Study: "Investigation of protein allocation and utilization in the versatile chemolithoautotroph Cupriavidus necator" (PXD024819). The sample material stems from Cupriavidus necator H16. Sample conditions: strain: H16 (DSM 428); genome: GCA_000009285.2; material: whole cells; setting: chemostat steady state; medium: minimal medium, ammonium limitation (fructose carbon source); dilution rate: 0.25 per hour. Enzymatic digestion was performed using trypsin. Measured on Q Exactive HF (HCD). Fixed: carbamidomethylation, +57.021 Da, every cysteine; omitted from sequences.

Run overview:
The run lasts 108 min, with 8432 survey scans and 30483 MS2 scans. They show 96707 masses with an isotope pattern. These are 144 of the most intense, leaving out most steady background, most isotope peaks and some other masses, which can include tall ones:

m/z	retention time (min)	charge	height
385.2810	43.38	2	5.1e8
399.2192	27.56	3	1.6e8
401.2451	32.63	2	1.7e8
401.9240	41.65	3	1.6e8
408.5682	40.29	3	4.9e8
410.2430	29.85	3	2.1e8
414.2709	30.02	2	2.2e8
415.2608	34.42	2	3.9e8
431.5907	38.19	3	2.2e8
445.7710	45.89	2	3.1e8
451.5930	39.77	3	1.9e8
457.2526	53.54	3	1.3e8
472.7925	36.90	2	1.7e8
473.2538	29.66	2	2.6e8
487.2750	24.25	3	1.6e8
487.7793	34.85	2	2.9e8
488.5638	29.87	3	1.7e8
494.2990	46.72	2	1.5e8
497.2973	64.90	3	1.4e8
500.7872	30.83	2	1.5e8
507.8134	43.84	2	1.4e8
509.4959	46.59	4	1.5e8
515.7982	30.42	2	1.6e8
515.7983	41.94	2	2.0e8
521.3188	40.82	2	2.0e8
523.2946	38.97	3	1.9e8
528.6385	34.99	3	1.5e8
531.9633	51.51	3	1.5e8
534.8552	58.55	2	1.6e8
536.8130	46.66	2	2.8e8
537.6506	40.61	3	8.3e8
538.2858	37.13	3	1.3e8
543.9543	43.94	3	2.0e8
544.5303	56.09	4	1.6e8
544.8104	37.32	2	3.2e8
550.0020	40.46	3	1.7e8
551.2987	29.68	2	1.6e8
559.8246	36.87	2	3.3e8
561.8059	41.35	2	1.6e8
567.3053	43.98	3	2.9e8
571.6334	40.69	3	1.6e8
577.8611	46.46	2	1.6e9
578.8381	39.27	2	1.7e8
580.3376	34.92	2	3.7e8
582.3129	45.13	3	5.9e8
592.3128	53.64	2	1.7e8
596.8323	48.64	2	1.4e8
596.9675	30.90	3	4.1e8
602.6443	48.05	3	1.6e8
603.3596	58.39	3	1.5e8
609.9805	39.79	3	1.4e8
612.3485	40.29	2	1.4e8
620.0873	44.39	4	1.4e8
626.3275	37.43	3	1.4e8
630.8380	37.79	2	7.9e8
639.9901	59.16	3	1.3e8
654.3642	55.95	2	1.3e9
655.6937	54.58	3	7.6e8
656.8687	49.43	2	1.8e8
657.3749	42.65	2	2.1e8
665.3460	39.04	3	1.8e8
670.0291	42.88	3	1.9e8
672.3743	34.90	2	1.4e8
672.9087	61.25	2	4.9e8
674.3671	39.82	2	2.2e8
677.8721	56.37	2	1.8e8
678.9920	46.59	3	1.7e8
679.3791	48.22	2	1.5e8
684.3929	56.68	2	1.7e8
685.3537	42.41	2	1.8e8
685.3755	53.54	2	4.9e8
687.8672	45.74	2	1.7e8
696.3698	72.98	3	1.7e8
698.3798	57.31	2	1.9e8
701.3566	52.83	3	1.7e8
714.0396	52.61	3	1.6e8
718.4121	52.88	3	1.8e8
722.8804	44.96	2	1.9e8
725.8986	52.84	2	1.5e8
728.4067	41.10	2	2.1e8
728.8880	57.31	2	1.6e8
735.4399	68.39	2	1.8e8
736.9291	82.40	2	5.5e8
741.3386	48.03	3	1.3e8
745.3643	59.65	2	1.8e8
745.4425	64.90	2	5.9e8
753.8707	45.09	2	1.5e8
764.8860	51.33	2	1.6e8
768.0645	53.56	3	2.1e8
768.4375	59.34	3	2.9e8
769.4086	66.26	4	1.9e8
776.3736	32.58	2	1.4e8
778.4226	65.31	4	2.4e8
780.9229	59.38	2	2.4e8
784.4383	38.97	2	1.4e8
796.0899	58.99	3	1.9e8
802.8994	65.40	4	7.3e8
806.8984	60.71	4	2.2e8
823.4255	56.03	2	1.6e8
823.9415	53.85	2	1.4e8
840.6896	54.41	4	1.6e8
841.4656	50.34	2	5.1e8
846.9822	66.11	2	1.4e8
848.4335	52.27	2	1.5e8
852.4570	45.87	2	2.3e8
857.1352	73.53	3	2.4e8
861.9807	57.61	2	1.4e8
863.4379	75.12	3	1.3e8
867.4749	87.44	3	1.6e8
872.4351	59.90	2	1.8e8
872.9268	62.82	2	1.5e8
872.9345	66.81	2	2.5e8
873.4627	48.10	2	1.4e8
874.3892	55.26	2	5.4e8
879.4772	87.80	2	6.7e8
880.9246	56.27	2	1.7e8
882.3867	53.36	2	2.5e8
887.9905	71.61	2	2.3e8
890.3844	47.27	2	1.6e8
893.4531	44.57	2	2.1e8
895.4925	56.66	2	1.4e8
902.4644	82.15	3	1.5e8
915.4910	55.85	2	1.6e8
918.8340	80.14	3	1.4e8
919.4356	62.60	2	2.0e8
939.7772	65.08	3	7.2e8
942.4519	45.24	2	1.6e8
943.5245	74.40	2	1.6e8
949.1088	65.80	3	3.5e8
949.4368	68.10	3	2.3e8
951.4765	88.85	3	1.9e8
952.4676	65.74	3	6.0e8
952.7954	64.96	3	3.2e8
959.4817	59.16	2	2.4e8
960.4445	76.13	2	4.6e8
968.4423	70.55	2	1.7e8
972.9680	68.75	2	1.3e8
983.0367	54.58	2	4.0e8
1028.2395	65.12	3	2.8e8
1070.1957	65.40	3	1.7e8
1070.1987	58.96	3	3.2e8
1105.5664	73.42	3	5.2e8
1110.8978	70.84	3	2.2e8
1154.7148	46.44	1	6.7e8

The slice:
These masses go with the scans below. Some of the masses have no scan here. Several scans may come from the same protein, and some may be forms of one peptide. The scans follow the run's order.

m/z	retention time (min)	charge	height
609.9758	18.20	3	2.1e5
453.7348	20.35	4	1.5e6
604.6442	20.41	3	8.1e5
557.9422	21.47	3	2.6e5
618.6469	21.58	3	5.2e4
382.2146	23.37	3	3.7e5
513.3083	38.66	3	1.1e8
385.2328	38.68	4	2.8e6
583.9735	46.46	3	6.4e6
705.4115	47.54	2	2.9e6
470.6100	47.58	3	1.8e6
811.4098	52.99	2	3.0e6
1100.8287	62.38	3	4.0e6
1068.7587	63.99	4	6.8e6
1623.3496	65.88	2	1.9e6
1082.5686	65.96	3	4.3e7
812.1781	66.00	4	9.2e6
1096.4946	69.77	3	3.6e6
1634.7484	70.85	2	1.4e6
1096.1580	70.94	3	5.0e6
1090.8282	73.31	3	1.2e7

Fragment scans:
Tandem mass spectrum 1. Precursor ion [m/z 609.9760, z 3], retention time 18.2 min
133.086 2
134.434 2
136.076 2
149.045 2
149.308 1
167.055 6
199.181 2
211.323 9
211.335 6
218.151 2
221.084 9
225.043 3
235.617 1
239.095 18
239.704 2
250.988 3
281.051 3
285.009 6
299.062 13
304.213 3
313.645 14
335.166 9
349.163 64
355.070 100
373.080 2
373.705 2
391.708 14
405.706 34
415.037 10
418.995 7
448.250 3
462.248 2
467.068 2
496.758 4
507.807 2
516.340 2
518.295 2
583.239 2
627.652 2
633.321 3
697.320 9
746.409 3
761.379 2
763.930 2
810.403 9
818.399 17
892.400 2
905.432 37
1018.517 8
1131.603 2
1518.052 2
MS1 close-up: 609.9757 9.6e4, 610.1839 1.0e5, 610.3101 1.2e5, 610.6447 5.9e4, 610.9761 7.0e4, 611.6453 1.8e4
Fragment ions: 218.151 -> y2 | 313.645 -> b6²⁺ | 349.163 -> b7²⁺ | 405.706 -> b8²⁺ | 462.248 -> b9²⁺ | 496.758 -> b10-H2O²⁺ | 518.295 -> y5 | 633.321 -> y6 | 697.320 -> b7 | 746.409 -> b8-CH4SO | 761.379 -> y8 | 810.403 -> b8 | 818.399 -> y9 | 905.432 -> y10 | 1018.517 -> y11 | 1131.603 -> y12
Call: RM(ox)GHAGALISGGADTAQAK 99%
From: Succinate--CoA ligase [ADP-forming] subunit alpha (sucD, Q0KE74)

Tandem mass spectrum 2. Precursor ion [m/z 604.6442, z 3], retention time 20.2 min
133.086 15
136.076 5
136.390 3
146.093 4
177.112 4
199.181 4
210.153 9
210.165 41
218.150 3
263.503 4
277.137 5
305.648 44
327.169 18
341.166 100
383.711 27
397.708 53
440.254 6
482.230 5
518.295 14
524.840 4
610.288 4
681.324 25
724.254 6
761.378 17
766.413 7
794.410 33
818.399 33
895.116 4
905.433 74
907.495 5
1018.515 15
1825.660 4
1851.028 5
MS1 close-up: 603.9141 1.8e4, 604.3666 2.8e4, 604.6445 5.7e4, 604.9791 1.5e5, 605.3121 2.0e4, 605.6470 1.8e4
Against scan 1, this peptide measures about 16.00 Da lighter. Shared peaks include scan 1's y2, y5, y8, y9, y10 and y11. Shifted by that mass, divided by the ion's charge: that scan's b6²⁺ to 305.648, b7 to 681.324, b7²⁺ to 341.166, b8 to 794.410, b8²⁺ to 397.708.
Fragment ions: 218.150 -> y2 | 277.137 -> b5²⁺ | 305.648 -> b6²⁺ | 341.166 -> b7²⁺ | 397.708 -> b8²⁺ | 482.230 -> b4 | 518.295 -> y5 | 610.288 -> b6 | 681.324 -> b7 | 761.378 -> y8 | 766.413 -> a8 | 794.410 -> b8 | 818.399 -> y9 | 905.433 -> y10 | 907.495 -> b9 | 1018.515 -> y11
Call: RMGHAGALISGGADTAQAK 99%
From: Succinate--CoA ligase [ADP-forming] subunit alpha (sucD, Q0KE74)

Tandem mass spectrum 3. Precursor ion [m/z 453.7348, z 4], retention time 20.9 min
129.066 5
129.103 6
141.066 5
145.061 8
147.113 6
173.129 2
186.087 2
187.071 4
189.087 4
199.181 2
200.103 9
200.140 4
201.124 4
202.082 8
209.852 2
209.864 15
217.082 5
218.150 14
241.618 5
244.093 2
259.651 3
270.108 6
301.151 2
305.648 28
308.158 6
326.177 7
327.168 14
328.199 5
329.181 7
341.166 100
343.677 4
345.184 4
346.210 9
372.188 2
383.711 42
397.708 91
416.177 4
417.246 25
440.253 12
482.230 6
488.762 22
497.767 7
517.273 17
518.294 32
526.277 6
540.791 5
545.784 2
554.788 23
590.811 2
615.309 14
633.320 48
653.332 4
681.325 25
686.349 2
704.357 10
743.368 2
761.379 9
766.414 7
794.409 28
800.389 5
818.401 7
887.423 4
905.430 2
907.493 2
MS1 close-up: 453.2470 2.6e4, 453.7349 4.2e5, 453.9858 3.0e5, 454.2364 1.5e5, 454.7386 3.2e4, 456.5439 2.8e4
The same neutral mass as scan 2, in a different charge state. Shared peaks include that scan's b8, b8²⁺, b9, y2, y5, y8, y9 and y10.
Fragment ions: 129.066 -> AG internal | 129.103 -> y1-H2O | 145.061 -> SG internal | 147.113 -> y1 | 186.087 -> GGA internal | 187.071 -> AD internal | 189.087 -> DT-CO internal | 200.103 -> AQ internal | 200.140 -> y2-H2O | 201.124 -> y2-NH3 | 202.082 -> SGG internal | 217.082 -> DT internal | 218.150 -> y2 | 241.618 -> b4²⁺ | 244.093 -> GAD internal | 259.651 -> y5²⁺ | 301.151 -> TAQ internal | 305.648 -> b6²⁺ | 308.158 -> y6-H2O²⁺ | 328.199 -> y3-H2O | 329.181 -> y3-NH3 | 341.166 -> b7²⁺ | 343.677 -> y7-H2O²⁺ | 346.210 -> y3 | 372.188 -> y8-H2O²⁺ | 397.708 -> b8²⁺ | 416.177 -> DTAQ internal | 417.246 -> y4 | 482.230 -> b4 | 488.762 -> b10-H2O²⁺ | 497.767 -> b10²⁺ | 517.273 -> b11-H2O²⁺ | 518.294 -> y5 | 526.277 -> b11²⁺ | 545.784 -> b12-H2O²⁺ | 554.788 -> b12²⁺ | 615.309 -> y6-H2O | 633.320 -> y6 | 653.332 -> a7 | 681.325 -> b7 | 686.349 -> y7-H2O | 704.357 -> y7 | 743.368 -> y8-H2O | 761.379 -> y8 | 766.414 -> a8 | 794.409 -> b8 | 800.389 -> y9-H2O | 818.401 -> y9 | 887.423 -> y10-H2O | 905.430 -> y10 | 907.493 -> b9
Call: RMGHAGALISGGADTAQAK 99%
From: Succinate--CoA ligase [ADP-forming] subunit alpha (sucD, Q0KE74)

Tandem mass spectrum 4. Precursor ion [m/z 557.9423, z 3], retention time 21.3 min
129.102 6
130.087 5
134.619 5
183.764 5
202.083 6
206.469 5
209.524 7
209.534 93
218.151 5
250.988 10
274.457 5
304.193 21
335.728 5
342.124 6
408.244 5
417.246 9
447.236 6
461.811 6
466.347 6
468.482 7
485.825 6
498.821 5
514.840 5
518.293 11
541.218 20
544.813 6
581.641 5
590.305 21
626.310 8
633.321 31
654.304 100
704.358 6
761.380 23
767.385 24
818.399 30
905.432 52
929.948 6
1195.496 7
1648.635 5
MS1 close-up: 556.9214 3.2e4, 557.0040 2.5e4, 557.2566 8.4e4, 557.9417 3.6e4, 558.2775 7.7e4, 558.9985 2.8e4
Against scan 1, this peptide measures about 156.10 Da lighter. Recurring here: scan 1's y2, y5, y6, y8, y9 and y10. Moved by the same mass: that scan's b7 to 541.218 (b6 here), b8 to 654.304 (b7 here).
Fragment ions: 129.102 -> y1-H2O | 130.087 -> y1-NH3 | 202.083 -> SGG internal | 218.151 -> y2 | 342.124 -> b3 | 417.246 -> y4 | 518.293 -> y5 | 541.218 -> b6 | 590.305 -> b7-CH4SO | 626.310 -> a7 | 633.321 -> y6 | 654.304 -> b7 | 704.358 -> y7 | 761.380 -> y8 | 767.385 -> b8 | 818.399 -> y9 | 905.432 -> y10
Call: M(ox)GHAGALISGGADTAQAK 99%
From: Succinate--CoA ligase [ADP-forming] subunit alpha (sucD, Q0KE74)

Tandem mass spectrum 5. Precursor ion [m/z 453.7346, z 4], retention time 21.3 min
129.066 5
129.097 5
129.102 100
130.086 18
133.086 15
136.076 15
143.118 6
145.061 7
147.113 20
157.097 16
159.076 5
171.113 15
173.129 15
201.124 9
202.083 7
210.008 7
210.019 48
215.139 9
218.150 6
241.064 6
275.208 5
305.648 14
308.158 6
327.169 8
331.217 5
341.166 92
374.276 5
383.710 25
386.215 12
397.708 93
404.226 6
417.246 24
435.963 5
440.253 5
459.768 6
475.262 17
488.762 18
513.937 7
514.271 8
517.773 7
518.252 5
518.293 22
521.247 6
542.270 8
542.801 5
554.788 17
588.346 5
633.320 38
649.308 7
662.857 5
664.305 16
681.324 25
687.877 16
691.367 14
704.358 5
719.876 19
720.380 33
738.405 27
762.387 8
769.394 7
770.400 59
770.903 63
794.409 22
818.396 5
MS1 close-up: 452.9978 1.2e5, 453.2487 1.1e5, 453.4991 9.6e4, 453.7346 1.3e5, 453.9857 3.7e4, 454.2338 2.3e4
Same precursor as scan 3 and at about the same time. Shared peaks include scan 3's b12²⁺, y1, y2, y4, y5, y6, y7 and y9.
Fragment ions: 129.066 -> AG internal | 129.102 -> y1-H2O | 130.086 -> y1-NH3 | 145.061 -> SG internal | 147.113 -> y1 | 201.124 -> y2-NH3 | 202.083 -> SGG internal | 218.150 -> y2 | 305.648 -> b6²⁺ | 308.158 -> y6-H2O²⁺ | 341.166 -> b7²⁺ | 397.708 -> b8²⁺ | 417.246 -> y4 | 488.762 -> b10-H2O²⁺ | 518.293 -> y5 | 554.788 -> b12²⁺ | 633.320 -> y6 | 664.305 -> b7-NH3 | 681.324 -> b7 | 704.358 -> y7 | 794.409 -> b8 | 818.396 -> y9
Call: RMGHAGALISGGADTAQAK 99%
From: Succinate--CoA ligase [ADP-forming] subunit alpha (sucD, Q0KE74)

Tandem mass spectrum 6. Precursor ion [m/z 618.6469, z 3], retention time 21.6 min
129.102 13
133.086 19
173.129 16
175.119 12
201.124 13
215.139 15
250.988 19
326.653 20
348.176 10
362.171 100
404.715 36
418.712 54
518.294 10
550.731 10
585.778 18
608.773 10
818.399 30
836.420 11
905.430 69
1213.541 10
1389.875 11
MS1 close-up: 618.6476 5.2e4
Fragment ions: 129.102 -> y1-H2O | 201.124 -> y2-NH3 | 326.653 -> b6²⁺ | 362.171 -> b7²⁺ | 418.712 -> b8²⁺ | 518.294 -> y5 | 818.399 -> y9 | 836.420 -> b8 | 905.430 -> y10
Call: (+26)-RM(ox)GHAGALISGGADTAQAK 25%; else another sequence or form 75%
From: Succinate--CoA ligase [ADP-forming] subunit alpha (sucD, Q0KE74), if the peptide is right

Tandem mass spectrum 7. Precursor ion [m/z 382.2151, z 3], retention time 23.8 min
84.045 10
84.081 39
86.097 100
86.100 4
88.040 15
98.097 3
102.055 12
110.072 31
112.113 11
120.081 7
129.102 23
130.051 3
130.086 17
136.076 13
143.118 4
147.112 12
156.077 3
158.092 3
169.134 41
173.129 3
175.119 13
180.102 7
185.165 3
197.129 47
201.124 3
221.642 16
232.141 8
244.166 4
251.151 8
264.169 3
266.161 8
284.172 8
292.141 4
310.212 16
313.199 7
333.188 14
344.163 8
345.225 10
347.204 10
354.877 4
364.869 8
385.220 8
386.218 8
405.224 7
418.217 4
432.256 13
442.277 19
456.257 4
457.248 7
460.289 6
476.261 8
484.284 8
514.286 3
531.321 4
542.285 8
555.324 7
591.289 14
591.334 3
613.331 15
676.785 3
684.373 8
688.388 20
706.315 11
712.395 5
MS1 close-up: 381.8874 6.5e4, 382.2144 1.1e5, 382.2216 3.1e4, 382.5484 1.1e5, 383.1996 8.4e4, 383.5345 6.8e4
Fragment ions: 84.081 -> imm(K-NH3) | 86.097 -> imm(L/I) | 110.072 -> imm(H) | 112.113 -> a1 | 129.102 -> y1-H2O | 130.086 -> y1-NH3 | 147.112 -> y1 | 169.134 -> a2 | 197.129 -> b2 | 251.151 -> HI internal | 266.161 -> y2-H2O | 284.172 -> y2 | 292.141 -> PGH internal | 310.212 -> b3 | 386.218 -> y7-CH4SO²⁺ | 405.224 -> PGHI internal | 418.217 -> y7²⁺ | 457.248 -> b4 | 542.285 -> PGHIH internal | 591.334 -> y5 | 688.388 -> y6
Call: (+26)-IGIM(ox)PGHIHK 85%; else another sequence or form 15%
From: Succinate--CoA ligase [ADP-forming] subunit alpha (sucD, Q0KE74)

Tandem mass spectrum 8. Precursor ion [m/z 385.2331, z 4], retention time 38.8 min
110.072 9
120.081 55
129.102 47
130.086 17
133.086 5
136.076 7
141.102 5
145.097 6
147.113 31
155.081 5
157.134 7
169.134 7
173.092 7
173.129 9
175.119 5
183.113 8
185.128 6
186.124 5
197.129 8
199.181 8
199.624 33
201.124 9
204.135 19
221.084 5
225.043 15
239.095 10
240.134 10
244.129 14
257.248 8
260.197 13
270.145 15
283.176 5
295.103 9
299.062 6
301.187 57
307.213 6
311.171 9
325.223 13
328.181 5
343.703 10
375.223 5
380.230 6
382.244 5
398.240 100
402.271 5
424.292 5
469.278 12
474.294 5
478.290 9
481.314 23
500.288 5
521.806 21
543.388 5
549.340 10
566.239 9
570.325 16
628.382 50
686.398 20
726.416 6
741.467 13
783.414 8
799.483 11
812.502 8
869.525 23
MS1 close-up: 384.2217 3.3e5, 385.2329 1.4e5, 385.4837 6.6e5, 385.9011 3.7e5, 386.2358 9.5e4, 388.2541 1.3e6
Fragment ions: 120.081 -> imm(F) | 129.102 -> y1-H2O | 130.086 -> y1-NH3 | 145.097 -> TA-CO internal | 147.113 -> y1 | 155.081 -> PG internal | 157.134 -> IA-CO internal | 169.134 -> PV-CO internal | 173.092 -> TA internal | 185.128 -> IA internal | 186.124 -> y2-H2O | 197.129 -> PV internal | 199.624 -> y4²⁺ | 204.135 -> y2 | 270.145 -> TAP internal | 283.176 -> y3-H2O | 301.187 -> y3 | 307.213 -> b3-H2O | 325.223 -> b3 | 380.230 -> y4-H2O | 398.240 -> y4 | 424.292 -> b4 | 469.278 -> y5 | 481.314 -> b5 | 500.288 -> PVVGF internal | 570.325 -> y6 | 628.382 -> b6 | 726.416 -> y8 | 741.467 -> b7 | 812.502 -> b8 | 869.525 -> b9
Call: KPVVGFIAGVTAPPGK 99%
From: Succinate--CoA ligase [ADP-forming] subunit alpha (sucD, Q0KE74)
Likely interfering peptide: ISGVIHFAALK, 3+, precursor 385.90. Ions: 201.124 -> b2 | 260.197 -> y2 | 402.271 -> y4 | 549.340 -> y5 | 686.398 -> y6 | 799.483 -> y7

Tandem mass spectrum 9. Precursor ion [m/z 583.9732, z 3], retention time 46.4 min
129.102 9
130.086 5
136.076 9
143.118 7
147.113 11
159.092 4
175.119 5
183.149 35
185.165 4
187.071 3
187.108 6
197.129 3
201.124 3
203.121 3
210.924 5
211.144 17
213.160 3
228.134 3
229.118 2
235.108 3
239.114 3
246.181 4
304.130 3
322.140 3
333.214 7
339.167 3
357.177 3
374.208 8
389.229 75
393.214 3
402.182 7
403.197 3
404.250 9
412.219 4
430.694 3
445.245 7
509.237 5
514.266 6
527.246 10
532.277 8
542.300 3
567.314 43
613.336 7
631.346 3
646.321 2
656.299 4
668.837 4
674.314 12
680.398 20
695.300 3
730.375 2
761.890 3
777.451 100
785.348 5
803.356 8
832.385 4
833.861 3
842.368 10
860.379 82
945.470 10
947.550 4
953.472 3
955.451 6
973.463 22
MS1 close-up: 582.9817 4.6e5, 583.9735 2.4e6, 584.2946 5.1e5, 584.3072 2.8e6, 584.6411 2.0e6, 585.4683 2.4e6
Fragment ions: 129.102 -> y1-H2O | 130.086 -> y1-NH3 | 136.076 -> imm(Y) | 147.113 -> y1 | 183.149 -> IP-CO internal | 187.071 -> GE internal | 187.108 -> SV internal | 211.144 -> IP internal | 235.108 -> YA internal | 246.181 -> y2 | 304.130 -> YAS-H2O internal | 322.140 -> YAS internal | 333.214 -> y3 | 374.208 -> PIY internal | 389.229 -> y7²⁺ | 402.182 -> b7²⁺ | 404.250 -> y4 | 412.219 -> b4 | 430.694 -> b8²⁺ | 445.245 -> PIYA internal | 509.237 -> b5-H2O | 527.246 -> b5 | 532.277 -> PIYAS internal | 567.314 -> y5 | 631.346 -> PIYASV internal | 646.321 -> a6 | 656.299 -> b6-H2O | 674.314 -> b6 | 680.398 -> y6 | 777.451 -> y7 | 785.348 -> b7-H2O | 803.356 -> b7 | 832.385 -> a8 | 842.368 -> b8-H2O | 860.379 -> b8 | 945.470 -> a9 | 947.550 -> y9 | 955.451 -> b9-H2O | 973.463 -> b9
Call: (+26)-KAGEDFEGIPIYASVK 80%; else another sequence or form 20%
From: Succinate--CoA ligase [ADP-forming] subunit alpha (sucD, Q0KE74), if the peptide is right

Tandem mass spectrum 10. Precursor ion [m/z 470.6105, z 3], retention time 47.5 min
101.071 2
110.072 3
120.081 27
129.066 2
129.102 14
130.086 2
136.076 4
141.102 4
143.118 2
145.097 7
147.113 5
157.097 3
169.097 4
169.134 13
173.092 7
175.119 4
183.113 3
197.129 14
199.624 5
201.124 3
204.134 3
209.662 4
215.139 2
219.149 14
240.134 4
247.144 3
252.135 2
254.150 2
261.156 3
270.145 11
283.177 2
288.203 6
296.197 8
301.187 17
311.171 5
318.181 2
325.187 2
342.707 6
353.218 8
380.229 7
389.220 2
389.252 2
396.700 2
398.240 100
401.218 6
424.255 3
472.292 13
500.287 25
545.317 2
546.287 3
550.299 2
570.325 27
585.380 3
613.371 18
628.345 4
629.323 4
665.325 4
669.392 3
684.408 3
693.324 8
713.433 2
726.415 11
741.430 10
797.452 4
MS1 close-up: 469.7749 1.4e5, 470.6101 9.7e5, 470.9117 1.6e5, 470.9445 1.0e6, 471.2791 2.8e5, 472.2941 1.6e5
Relative to scan 8, the neutral mass is about 128.09 Da lighter. Shared peaks include scan 8's y1, y2, y3, y4, y4²⁺, y6 and y8. Shifted by that mass: scan 8's b3 to 197.129 (b2 here), b4 to 296.197 (b3 here), b5 to 353.218 (b4 here), b6 to 500.287 (b5 here), b7 to 613.371 (b6 here).
Fragment ions: 101.071 -> AG-CO internal | 120.081 -> imm(F) | 129.066 -> AG internal | 129.102 -> y1-H2O | 130.086 -> y1-NH3 | 141.102 -> AP-CO internal | 145.097 -> TA-CO internal | 147.113 -> y1 | 157.097 -> VG internal | 169.097 -> AP internal | 169.134 -> a2 | 173.092 -> TA internal | 183.113 -> VT-H2O internal | 197.129 -> b2 | 199.624 -> y4²⁺ | 201.124 -> VT internal | 204.134 -> y2 | 252.135 -> PPG internal | 270.145 -> TAP internal | 283.177 -> y3-H2O | 296.197 -> b3 | 301.187 -> y3 | 318.181 -> GFI internal | 353.218 -> b4 | 380.229 -> y4-H2O | 389.220 -> GFIA internal | 398.240 -> y4 | 472.292 -> a5 | 500.287 -> b5 | 570.325 -> y6 | 585.380 -> a6 | 613.371 -> b6 | 669.392 -> y7 | 684.408 -> b7 | 713.433 -> a8 | 726.415 -> y8 | 741.430 -> b8 | 797.452 -> y9
Call: PVVGFIAGVTAPPGK 99%
From: Succinate--CoA ligase [ADP-forming] subunit alpha (sucD, Q0KE74)

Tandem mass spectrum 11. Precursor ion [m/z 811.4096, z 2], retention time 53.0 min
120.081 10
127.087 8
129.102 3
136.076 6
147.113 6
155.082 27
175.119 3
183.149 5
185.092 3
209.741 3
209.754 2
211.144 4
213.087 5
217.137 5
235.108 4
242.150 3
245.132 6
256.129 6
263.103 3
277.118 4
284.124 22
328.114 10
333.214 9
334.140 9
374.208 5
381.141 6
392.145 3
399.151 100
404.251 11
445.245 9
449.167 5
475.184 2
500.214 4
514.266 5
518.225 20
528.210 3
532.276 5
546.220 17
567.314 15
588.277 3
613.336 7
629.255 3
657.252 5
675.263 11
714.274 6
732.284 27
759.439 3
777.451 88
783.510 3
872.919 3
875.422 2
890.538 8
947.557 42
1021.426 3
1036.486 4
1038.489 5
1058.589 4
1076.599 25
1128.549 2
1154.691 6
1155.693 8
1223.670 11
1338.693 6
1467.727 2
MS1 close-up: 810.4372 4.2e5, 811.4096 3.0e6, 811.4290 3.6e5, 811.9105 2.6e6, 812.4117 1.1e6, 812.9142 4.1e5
Fragment ions: 120.081 -> imm(F) | 127.087 -> a2 | 129.102 -> y1-H2O | 136.076 -> imm(Y) | 147.113 -> y1 | 155.082 -> b2 | 183.149 -> IP-CO internal | 211.144 -> IP internal | 235.108 -> YA internal | 256.129 -> a3 | 263.103 -> DF internal | 277.118 -> FE internal | 284.124 -> b3 | 333.214 -> y3 | 334.140 -> FEG internal | 374.208 -> PIY internal | 381.141 -> b4-H2O | 392.145 -> EDF internal | 399.151 -> b4 | 404.251 -> y4 | 445.245 -> PIYA internal | 449.167 -> GEDF internal | 518.225 -> a5 | 528.210 -> b5-H2O | 532.276 -> PIYAS internal | 546.220 -> b5 | 567.314 -> y5 | 657.252 -> b6-H2O | 675.263 -> b6 | 714.274 -> b7-H2O | 732.284 -> b7 | 759.439 -> y7-H2O | 777.451 -> y7 | 890.538 -> y8 | 947.557 -> y9 | 1058.589 -> y10-H2O | 1076.599 -> y10 | 1223.670 -> y11 | 1338.693 -> y12 | 1467.727 -> y13
Call: (+26)-AGEDFEGIPIYASVK 85%; else another sequence or form 15%
From: Succinate--CoA ligase [ADP-forming] subunit alpha (sucD, Q0KE74)

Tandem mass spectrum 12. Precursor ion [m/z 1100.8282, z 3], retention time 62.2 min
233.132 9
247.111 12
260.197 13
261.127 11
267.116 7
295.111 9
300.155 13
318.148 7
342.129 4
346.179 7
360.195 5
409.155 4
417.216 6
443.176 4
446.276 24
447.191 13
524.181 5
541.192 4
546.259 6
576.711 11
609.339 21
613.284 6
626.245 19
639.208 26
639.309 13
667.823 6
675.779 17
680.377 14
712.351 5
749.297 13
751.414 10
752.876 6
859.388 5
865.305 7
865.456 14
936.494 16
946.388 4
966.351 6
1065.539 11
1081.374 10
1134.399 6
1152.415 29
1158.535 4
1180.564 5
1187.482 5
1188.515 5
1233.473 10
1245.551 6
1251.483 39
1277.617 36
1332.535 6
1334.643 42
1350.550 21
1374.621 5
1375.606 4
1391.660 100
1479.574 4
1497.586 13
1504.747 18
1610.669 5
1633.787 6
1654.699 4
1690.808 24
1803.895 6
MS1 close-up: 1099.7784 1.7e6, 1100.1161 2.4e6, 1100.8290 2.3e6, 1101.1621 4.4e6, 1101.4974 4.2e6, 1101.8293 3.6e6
Fragment ions: 233.132 -> M(ox)I-CO internal | 247.111 -> VM(ox) internal | 260.197 -> y2 | 261.127 -> M(ox)I internal | 267.116 -> a2 | 295.111 -> b2 | 300.155 -> IGE internal | 318.148 -> M(ox)IG internal | 342.129 -> DPE internal | 346.179 -> VVM(ox) internal | 360.195 -> VM(ox)I internal | 409.155 -> b3 | 417.216 -> AVVM(ox) internal | 443.176 -> DPET internal | 446.276 -> y3 | 447.191 -> M(ox)IGE internal | 524.181 -> b4 | 609.339 -> y4 | 613.284 -> PETDAV internal | 639.208 -> b5 | 639.309 -> y11²⁺ | 667.823 -> y12²⁺ | 680.377 -> y5 | 751.414 -> y6 | 752.876 -> y14²⁺ | 865.305 -> b7 | 865.456 -> y7 | 936.494 -> y8 | 966.351 -> b8 | 1065.539 -> y9 | 1081.374 -> b9 | 1134.399 -> b10-H2O | 1152.415 -> b10 | 1180.564 -> y10 | 1187.482 -> b11-CH4SO | 1233.473 -> b11-H2O | 1251.483 -> b11 | 1277.617 -> y11 | 1332.535 -> b12-H2O | 1334.643 -> y12 | 1350.550 -> b12 | 1374.621 -> y13-NH3 | 1391.660 -> y13 | 1479.574 -> b13-H2O | 1497.586 -> b13 | 1504.747 -> y14 | 1610.669 -> b14 | 1633.787 -> y15 | 1690.808 -> y16 | 1803.895 -> y17
Call: M(ox)FNDDPETDAVVM(ox)IGEIGGPDEANAAYWIK 99%
From: Succinate--CoA ligase [ADP-forming] subunit alpha (sucD, Q0KE74)

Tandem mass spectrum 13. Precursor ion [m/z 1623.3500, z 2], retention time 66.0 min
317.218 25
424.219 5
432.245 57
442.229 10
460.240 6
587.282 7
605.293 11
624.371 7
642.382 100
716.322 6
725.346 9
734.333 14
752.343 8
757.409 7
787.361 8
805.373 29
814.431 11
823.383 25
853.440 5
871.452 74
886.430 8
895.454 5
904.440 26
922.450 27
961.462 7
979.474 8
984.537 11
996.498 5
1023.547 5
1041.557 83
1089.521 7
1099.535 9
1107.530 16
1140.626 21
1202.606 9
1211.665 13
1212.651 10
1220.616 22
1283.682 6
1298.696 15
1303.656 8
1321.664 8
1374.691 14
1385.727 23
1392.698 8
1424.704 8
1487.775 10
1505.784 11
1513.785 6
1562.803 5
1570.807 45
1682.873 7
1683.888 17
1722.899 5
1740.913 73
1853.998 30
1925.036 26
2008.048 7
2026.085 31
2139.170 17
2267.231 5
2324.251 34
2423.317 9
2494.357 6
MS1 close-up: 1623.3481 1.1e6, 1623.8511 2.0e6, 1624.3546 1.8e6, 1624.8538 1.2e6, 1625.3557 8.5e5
Fragment ions: 317.218 -> y3 | 432.245 -> y4 | 442.229 -> b5-H2O | 460.240 -> b5 | 605.293 -> b6-H2O | 642.382 -> y6 | 734.333 -> b7-H2O | 752.343 -> b7 | 757.409 -> y7 | 805.373 -> b8-H2O | 814.431 -> y8 | 823.383 -> b8 | 853.440 -> y9-H2O | 871.452 -> y9 | 904.440 -> b9-H2O | 922.450 -> b9 | 961.462 -> b10-H2O | 979.474 -> b10 | 984.537 -> y10 | 1023.547 -> y11-H2O | 1041.557 -> y11 | 1089.521 -> b11-H2O | 1107.530 -> b11 | 1140.626 -> y12 | 1202.606 -> b12-H2O | 1211.665 -> y13 | 1220.616 -> b12 | 1298.696 -> y14 | 1303.656 -> b13-H2O | 1321.664 -> b13 | 1374.691 -> b14-H2O | 1385.727 -> y15 | 1392.698 -> b14 | 1487.775 -> b15-H2O | 1505.784 -> b15 | 1513.785 -> y16 | 1562.803 -> b16 | 1570.807 -> y17 | 1683.888 -> y18 | 1722.899 -> y19-H2O | 1740.913 -> y19 | 1853.998 -> y20 | 1925.036 -> y21 | 2026.085 -> y22 | 2139.170 -> y23 | 2267.231 -> y24 | 2324.251 -> y25 | 2423.317 -> y26 | 2494.357 -> y27
Call: SGTLTYEAVGQLTALGLGQSSAVGIGGDPIN(deam)GLK 99%
From: Succinate--CoA ligase [ADP-forming] subunit alpha (sucD, Q0KE74)

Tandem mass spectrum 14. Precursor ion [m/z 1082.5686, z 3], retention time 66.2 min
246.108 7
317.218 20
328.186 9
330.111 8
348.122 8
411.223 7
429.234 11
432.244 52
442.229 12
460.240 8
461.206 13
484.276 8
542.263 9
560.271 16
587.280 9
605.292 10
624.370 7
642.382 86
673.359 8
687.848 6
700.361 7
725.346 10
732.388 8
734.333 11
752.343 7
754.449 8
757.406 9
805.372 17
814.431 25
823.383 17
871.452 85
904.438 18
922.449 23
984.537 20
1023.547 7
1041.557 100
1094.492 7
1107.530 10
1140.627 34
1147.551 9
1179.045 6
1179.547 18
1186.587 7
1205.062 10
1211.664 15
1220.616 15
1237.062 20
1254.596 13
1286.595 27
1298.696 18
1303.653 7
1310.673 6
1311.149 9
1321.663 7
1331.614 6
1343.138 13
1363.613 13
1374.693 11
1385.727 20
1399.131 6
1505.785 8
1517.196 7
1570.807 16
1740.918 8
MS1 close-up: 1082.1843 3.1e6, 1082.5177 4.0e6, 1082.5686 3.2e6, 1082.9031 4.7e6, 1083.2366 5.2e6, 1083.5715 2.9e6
Same neutral mass as scan 13, in a different charge state and at about the same time. Shared peaks include scan 13's y10, y11, y12, y13, y14, y15, y17 and y19.
Fragment ions: 246.108 -> b3 | 317.218 -> y3 | 432.244 -> y4 | 442.229 -> b5-H2O | 460.240 -> b5 | 605.292 -> b6-H2O | 642.382 -> y6 | 734.333 -> b7-H2O | 752.343 -> b7 | 757.406 -> y7 | 805.372 -> b8-H2O | 814.431 -> y8 | 823.383 -> b8 | 871.452 -> y9 | 904.438 -> b9-H2O | 922.449 -> b9 | 984.537 -> y10 | 1023.547 -> y11-H2O | 1041.557 -> y11 | 1107.530 -> b11 | 1140.627 -> y12 | 1211.664 -> y13 | 1220.616 -> b12 | 1298.696 -> y14 | 1303.653 -> b13-H2O | 1321.663 -> b13 | 1374.693 -> b14-H2O | 1385.727 -> y15 | 1505.785 -> b15 | 1570.807 -> y17 | 1740.918 -> y19
Call: SGTLTYEAVGQLTALGLGQSSAVGIGGDPIN(deam)GLK 99%
From: Succinate--CoA ligase [ADP-forming] subunit alpha (sucD, Q0KE74)

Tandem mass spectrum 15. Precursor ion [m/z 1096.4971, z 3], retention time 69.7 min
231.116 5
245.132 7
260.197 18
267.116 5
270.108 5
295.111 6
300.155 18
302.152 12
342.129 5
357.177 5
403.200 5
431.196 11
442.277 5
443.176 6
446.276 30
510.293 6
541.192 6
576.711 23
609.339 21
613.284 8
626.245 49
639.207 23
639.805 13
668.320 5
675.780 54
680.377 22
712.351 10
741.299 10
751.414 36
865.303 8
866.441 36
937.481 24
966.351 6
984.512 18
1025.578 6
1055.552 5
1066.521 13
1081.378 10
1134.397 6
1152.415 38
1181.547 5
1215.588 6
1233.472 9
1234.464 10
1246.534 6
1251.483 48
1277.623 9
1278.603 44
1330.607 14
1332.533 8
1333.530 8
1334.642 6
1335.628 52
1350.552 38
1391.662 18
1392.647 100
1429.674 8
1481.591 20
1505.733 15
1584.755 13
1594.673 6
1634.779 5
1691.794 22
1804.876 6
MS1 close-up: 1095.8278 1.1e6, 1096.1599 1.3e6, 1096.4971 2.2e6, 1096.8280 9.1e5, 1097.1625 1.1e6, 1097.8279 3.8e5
Fragment ions: 231.116 -> VM internal | 245.132 -> MI internal | 260.197 -> y2 | 267.116 -> a2 | 270.108 -> GPD internal | 295.111 -> b2 | 300.155 -> IGE internal | 302.152 -> MIG internal | 342.129 -> DPE internal | 357.177 -> GEIG internal | 431.196 -> MIGE internal | 443.176 -> DPET internal | 446.276 -> y3 | 609.339 -> y4 | 613.284 -> PETDAV internal | 639.207 -> b5 | 639.805 -> y11²⁺ | 668.320 -> y12²⁺ | 680.377 -> y5 | 751.414 -> y6 | 865.303 -> b7 | 866.441 -> y7 | 937.481 -> y8 | 966.351 -> b8 | 1066.521 -> y9 | 1081.378 -> b9 | 1134.397 -> b10-H2O | 1152.415 -> b10 | 1181.547 -> y10 | 1233.472 -> b11-H2O | 1234.464 -> b11-NH3 | 1251.483 -> b11 | 1278.603 -> y11 | 1332.533 -> b12-H2O | 1333.530 -> b12-NH3 | 1335.628 -> y12 | 1350.552 -> b12 | 1392.647 -> y13 | 1481.591 -> b13 | 1505.733 -> y14 | 1594.673 -> b14 | 1634.779 -> y15 | 1691.794 -> y16 | 1804.876 -> y17
Call: M(ox)FNDDPETDAVVMIGEIGGPDEAN(deam)AAYWIK via the M+2 peak 90%
From: Succinate--CoA ligase [ADP-forming] subunit alpha (sucD, Q0KE74)

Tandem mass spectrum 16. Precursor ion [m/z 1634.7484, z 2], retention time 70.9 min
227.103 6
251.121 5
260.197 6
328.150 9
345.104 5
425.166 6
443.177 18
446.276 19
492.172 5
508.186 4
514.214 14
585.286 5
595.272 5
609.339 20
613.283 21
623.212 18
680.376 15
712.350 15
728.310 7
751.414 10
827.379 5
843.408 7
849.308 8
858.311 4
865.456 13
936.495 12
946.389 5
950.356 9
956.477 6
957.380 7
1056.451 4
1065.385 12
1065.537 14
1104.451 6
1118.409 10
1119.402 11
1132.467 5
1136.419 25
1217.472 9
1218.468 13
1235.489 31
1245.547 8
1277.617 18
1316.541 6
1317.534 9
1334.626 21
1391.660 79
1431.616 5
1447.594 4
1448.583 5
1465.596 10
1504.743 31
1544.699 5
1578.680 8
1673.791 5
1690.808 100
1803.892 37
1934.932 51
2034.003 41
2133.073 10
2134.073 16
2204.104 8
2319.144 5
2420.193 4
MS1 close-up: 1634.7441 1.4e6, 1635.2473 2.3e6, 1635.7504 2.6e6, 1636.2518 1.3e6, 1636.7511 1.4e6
Against scan 12, this peptide measures about 31.98 Da lighter. The peaks in common include that scan's y8, y9, y11, y12, y13, y14, y16 and y17. Moved by the same mass: that scan's b13 to 1465.596, b14 to 1578.680.
Fragment ions: 227.103 -> PE internal | 251.121 -> a2 | 260.197 -> y2 | 328.150 -> PET internal | 345.104 -> NDD internal | 443.177 -> DPET internal | 446.276 -> y3 | 492.172 -> FNDD internal | 508.186 -> b4 | 514.214 -> PETDA internal | 609.339 -> y4 | 613.283 -> PETDAV internal | 623.212 -> b5 | 680.376 -> y5 | 751.414 -> y6 | 849.308 -> b7 | 865.456 -> y7 | 936.495 -> y8 | 950.356 -> b8 | 1065.385 -> b9 | 1065.537 -> y9 | 1118.409 -> b10-H2O | 1119.402 -> b10-NH3 | 1136.419 -> b10 | 1217.472 -> b11-H2O | 1218.468 -> b11-NH3 | 1235.489 -> b11 | 1277.617 -> y11 | 1316.541 -> b12-H2O | 1317.534 -> b12-NH3 | 1334.626 -> y12 | 1391.660 -> y13 | 1447.594 -> b13-H2O | 1448.583 -> b13-NH3 | 1465.596 -> b13 | 1504.743 -> y14 | 1578.680 -> b14 | 1673.791 -> y16-NH3 | 1690.808 -> y16 | 1803.892 -> y17 | 1934.932 -> y18 | 2034.003 -> y19 | 2133.073 -> y20 | 2134.073 -> y20 13C | 2204.104 -> y21 | 2319.144 -> y22 | 2420.193 -> y23
Call: MFNDDPETDAVVMIGEIGGPDEANAAYWIK 99%
From: Succinate--CoA ligase [ADP-forming] subunit alpha (sucD, Q0KE74)

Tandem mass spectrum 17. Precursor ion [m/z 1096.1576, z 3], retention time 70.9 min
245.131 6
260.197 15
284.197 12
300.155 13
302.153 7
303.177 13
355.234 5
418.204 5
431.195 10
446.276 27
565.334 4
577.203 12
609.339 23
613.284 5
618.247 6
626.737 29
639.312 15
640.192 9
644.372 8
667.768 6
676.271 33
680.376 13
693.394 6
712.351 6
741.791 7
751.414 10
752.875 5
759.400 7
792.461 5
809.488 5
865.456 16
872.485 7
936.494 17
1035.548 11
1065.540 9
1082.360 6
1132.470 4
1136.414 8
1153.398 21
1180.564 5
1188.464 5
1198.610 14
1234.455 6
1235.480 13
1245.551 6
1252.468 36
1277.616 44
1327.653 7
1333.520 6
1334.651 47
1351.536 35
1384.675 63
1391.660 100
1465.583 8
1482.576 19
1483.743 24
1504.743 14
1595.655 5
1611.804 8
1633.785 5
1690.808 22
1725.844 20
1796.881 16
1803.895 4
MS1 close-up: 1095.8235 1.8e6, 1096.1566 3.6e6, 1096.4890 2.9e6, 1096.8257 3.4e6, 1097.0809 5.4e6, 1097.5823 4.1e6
Fragment ions: 245.131 -> MI internal | 260.197 -> y2 | 300.155 -> IGE internal | 302.153 -> MIG internal | 431.195 -> MIGE internal | 446.276 -> y3 | 609.339 -> y4 | 613.284 -> PETDAV internal | 639.312 -> y11²⁺ | 640.192 -> b5 | 680.376 -> y5 | 751.414 -> y6 | 752.875 -> y14²⁺ | 865.456 -> y7 | 936.494 -> y8 | 1065.540 -> y9 | 1082.360 -> b9 | 1153.398 -> b10 | 1180.564 -> y10 | 1188.464 -> b11-CH4SO | 1234.455 -> b11-H2O | 1252.468 -> b11 | 1277.616 -> y11 | 1333.520 -> b12-H2O | 1351.536 -> b12 | 1391.660 -> y13 | 1482.576 -> b13 | 1504.743 -> y14 | 1595.655 -> b14 | 1633.785 -> y15 | 1690.808 -> y16 | 1803.895 -> y17
Call: M(ox)FN(deam)DDPETDAVVMIGEIGGPDEANAAYWIK via the M+1 peak 90%
From: Succinate--CoA ligase [ADP-forming] subunit alpha (sucD, Q0KE74)

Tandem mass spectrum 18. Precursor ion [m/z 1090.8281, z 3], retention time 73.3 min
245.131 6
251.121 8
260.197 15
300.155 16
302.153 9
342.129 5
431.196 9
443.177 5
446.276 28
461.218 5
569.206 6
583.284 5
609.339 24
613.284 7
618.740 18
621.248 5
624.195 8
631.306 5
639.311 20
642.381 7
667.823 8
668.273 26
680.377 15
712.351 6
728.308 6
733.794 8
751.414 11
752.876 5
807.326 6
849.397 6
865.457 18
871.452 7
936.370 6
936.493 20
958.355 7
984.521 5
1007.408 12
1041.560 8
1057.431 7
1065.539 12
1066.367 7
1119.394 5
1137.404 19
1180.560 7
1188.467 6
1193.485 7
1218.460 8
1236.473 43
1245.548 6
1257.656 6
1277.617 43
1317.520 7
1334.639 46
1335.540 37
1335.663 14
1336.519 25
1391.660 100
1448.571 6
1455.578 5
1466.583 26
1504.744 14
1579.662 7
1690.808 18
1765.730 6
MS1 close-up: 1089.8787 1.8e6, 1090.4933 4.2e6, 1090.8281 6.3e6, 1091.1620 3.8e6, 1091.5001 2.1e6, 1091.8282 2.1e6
Fragment ions: 245.131 -> MI internal | 251.121 -> a2 | 260.197 -> y2 | 300.155 -> IGE internal | 302.153 -> MIG internal | 342.129 -> DPE internal | 431.196 -> MIGE internal | 443.177 -> DPET internal | 446.276 -> y3 | 609.339 -> y4 | 613.284 -> PETDAV internal | 624.195 -> b5 | 639.311 -> y11²⁺ | 667.823 -> y12²⁺ | 680.377 -> y5 | 751.414 -> y6 | 752.876 -> y14²⁺ | 865.457 -> y7 | 936.493 -> y8 | 1065.539 -> y9 | 1066.367 -> b9 | 1119.394 -> b10-H2O | 1137.404 -> b10 | 1180.560 -> y10 | 1218.460 -> b11-H2O | 1236.473 -> b11 | 1277.617 -> y11 | 1317.520 -> b12-H2O | 1334.639 -> y12 | 1335.540 -> b12 | 1391.660 -> y13 | 1448.571 -> b13-H2O | 1466.583 -> b13 | 1504.744 -> y14 | 1579.662 -> b14 | 1690.808 -> y16 | 1765.730 -> b16
Call: MFN(deam)DDPETDAVVMIGEIGGPDEANAAYWIK via the M+1 peak 90%
From: Succinate--CoA ligase [ADP-forming] subunit alpha (sucD, Q0KE74)

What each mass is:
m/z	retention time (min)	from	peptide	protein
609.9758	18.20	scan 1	RM(ox)GHAGALISGGADTAQAK	sucD
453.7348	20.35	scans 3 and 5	RMGHAGALISGGADTAQAK	sucD
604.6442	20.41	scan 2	RMGHAGALISGGADTAQAK	sucD
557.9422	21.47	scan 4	M(ox)GHAGALISGGADTAQAK	sucD
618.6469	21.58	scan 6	(+26)-RM(ox)GHAGALISGGADTAQAK (only a guess)	sucD, if the peptide is right
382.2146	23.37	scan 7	(+26)-IGIM(ox)PGHIHK	sucD
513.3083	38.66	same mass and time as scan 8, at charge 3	KPVVGFIAGVTAPPGK	sucD
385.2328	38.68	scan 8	KPVVGFIAGVTAPPGK	sucD
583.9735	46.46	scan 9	(+26)-KAGEDFEGIPIYASVK (uncertain)	sucD, if the peptide is right
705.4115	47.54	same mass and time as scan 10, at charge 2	PVVGFIAGVTAPPGK	sucD
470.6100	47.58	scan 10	PVVGFIAGVTAPPGK	sucD
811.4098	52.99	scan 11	(+26)-AGEDFEGIPIYASVK	sucD
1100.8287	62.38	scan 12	M(ox)FNDDPETDAVVM(ox)IGEIGGPDEANAAYWIK	sucD
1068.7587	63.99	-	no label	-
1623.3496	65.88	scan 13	SGTLTYEAVGQLTALGLGQSSAVGIGGDPIN(deam)GLK	sucD
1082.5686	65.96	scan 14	SGTLTYEAVGQLTALGLGQSSAVGIGGDPIN(deam)GLK	sucD
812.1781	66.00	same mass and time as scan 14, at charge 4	SGTLTYEAVGQLTALGLGQSSAVGIGGDPIN(deam)GLK	sucD
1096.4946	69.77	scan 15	M(ox)FNDDPETDAVVMIGEIGGPDEAN(deam)AAYWIK via the M+2 peak	sucD
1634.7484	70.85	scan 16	MFNDDPETDAVVMIGEIGGPDEANAAYWIK	sucD
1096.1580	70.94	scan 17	M(ox)FN(deam)DDPETDAVVMIGEIGGPDEANAAYWIK via the M+1 peak	sucD
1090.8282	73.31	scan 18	MFN(deam)DDPETDAVVMIGEIGGPDEANAAYWIK via the M+1 peak	sucD

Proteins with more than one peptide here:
- Scans 1, 2, 3, 4, 5, 7, 8, 10, 11, 12, 13, 14, 15, 16, 17 and 18: 8 peptides of Succinate--CoA ligase [ADP-forming] subunit alpha (sucD, Q0KE74). These scans cover residues 47-61, 140-149, 159-192, 199-228 and 233-267 of its 293 residues. Scans 6 and 9 may belong here too.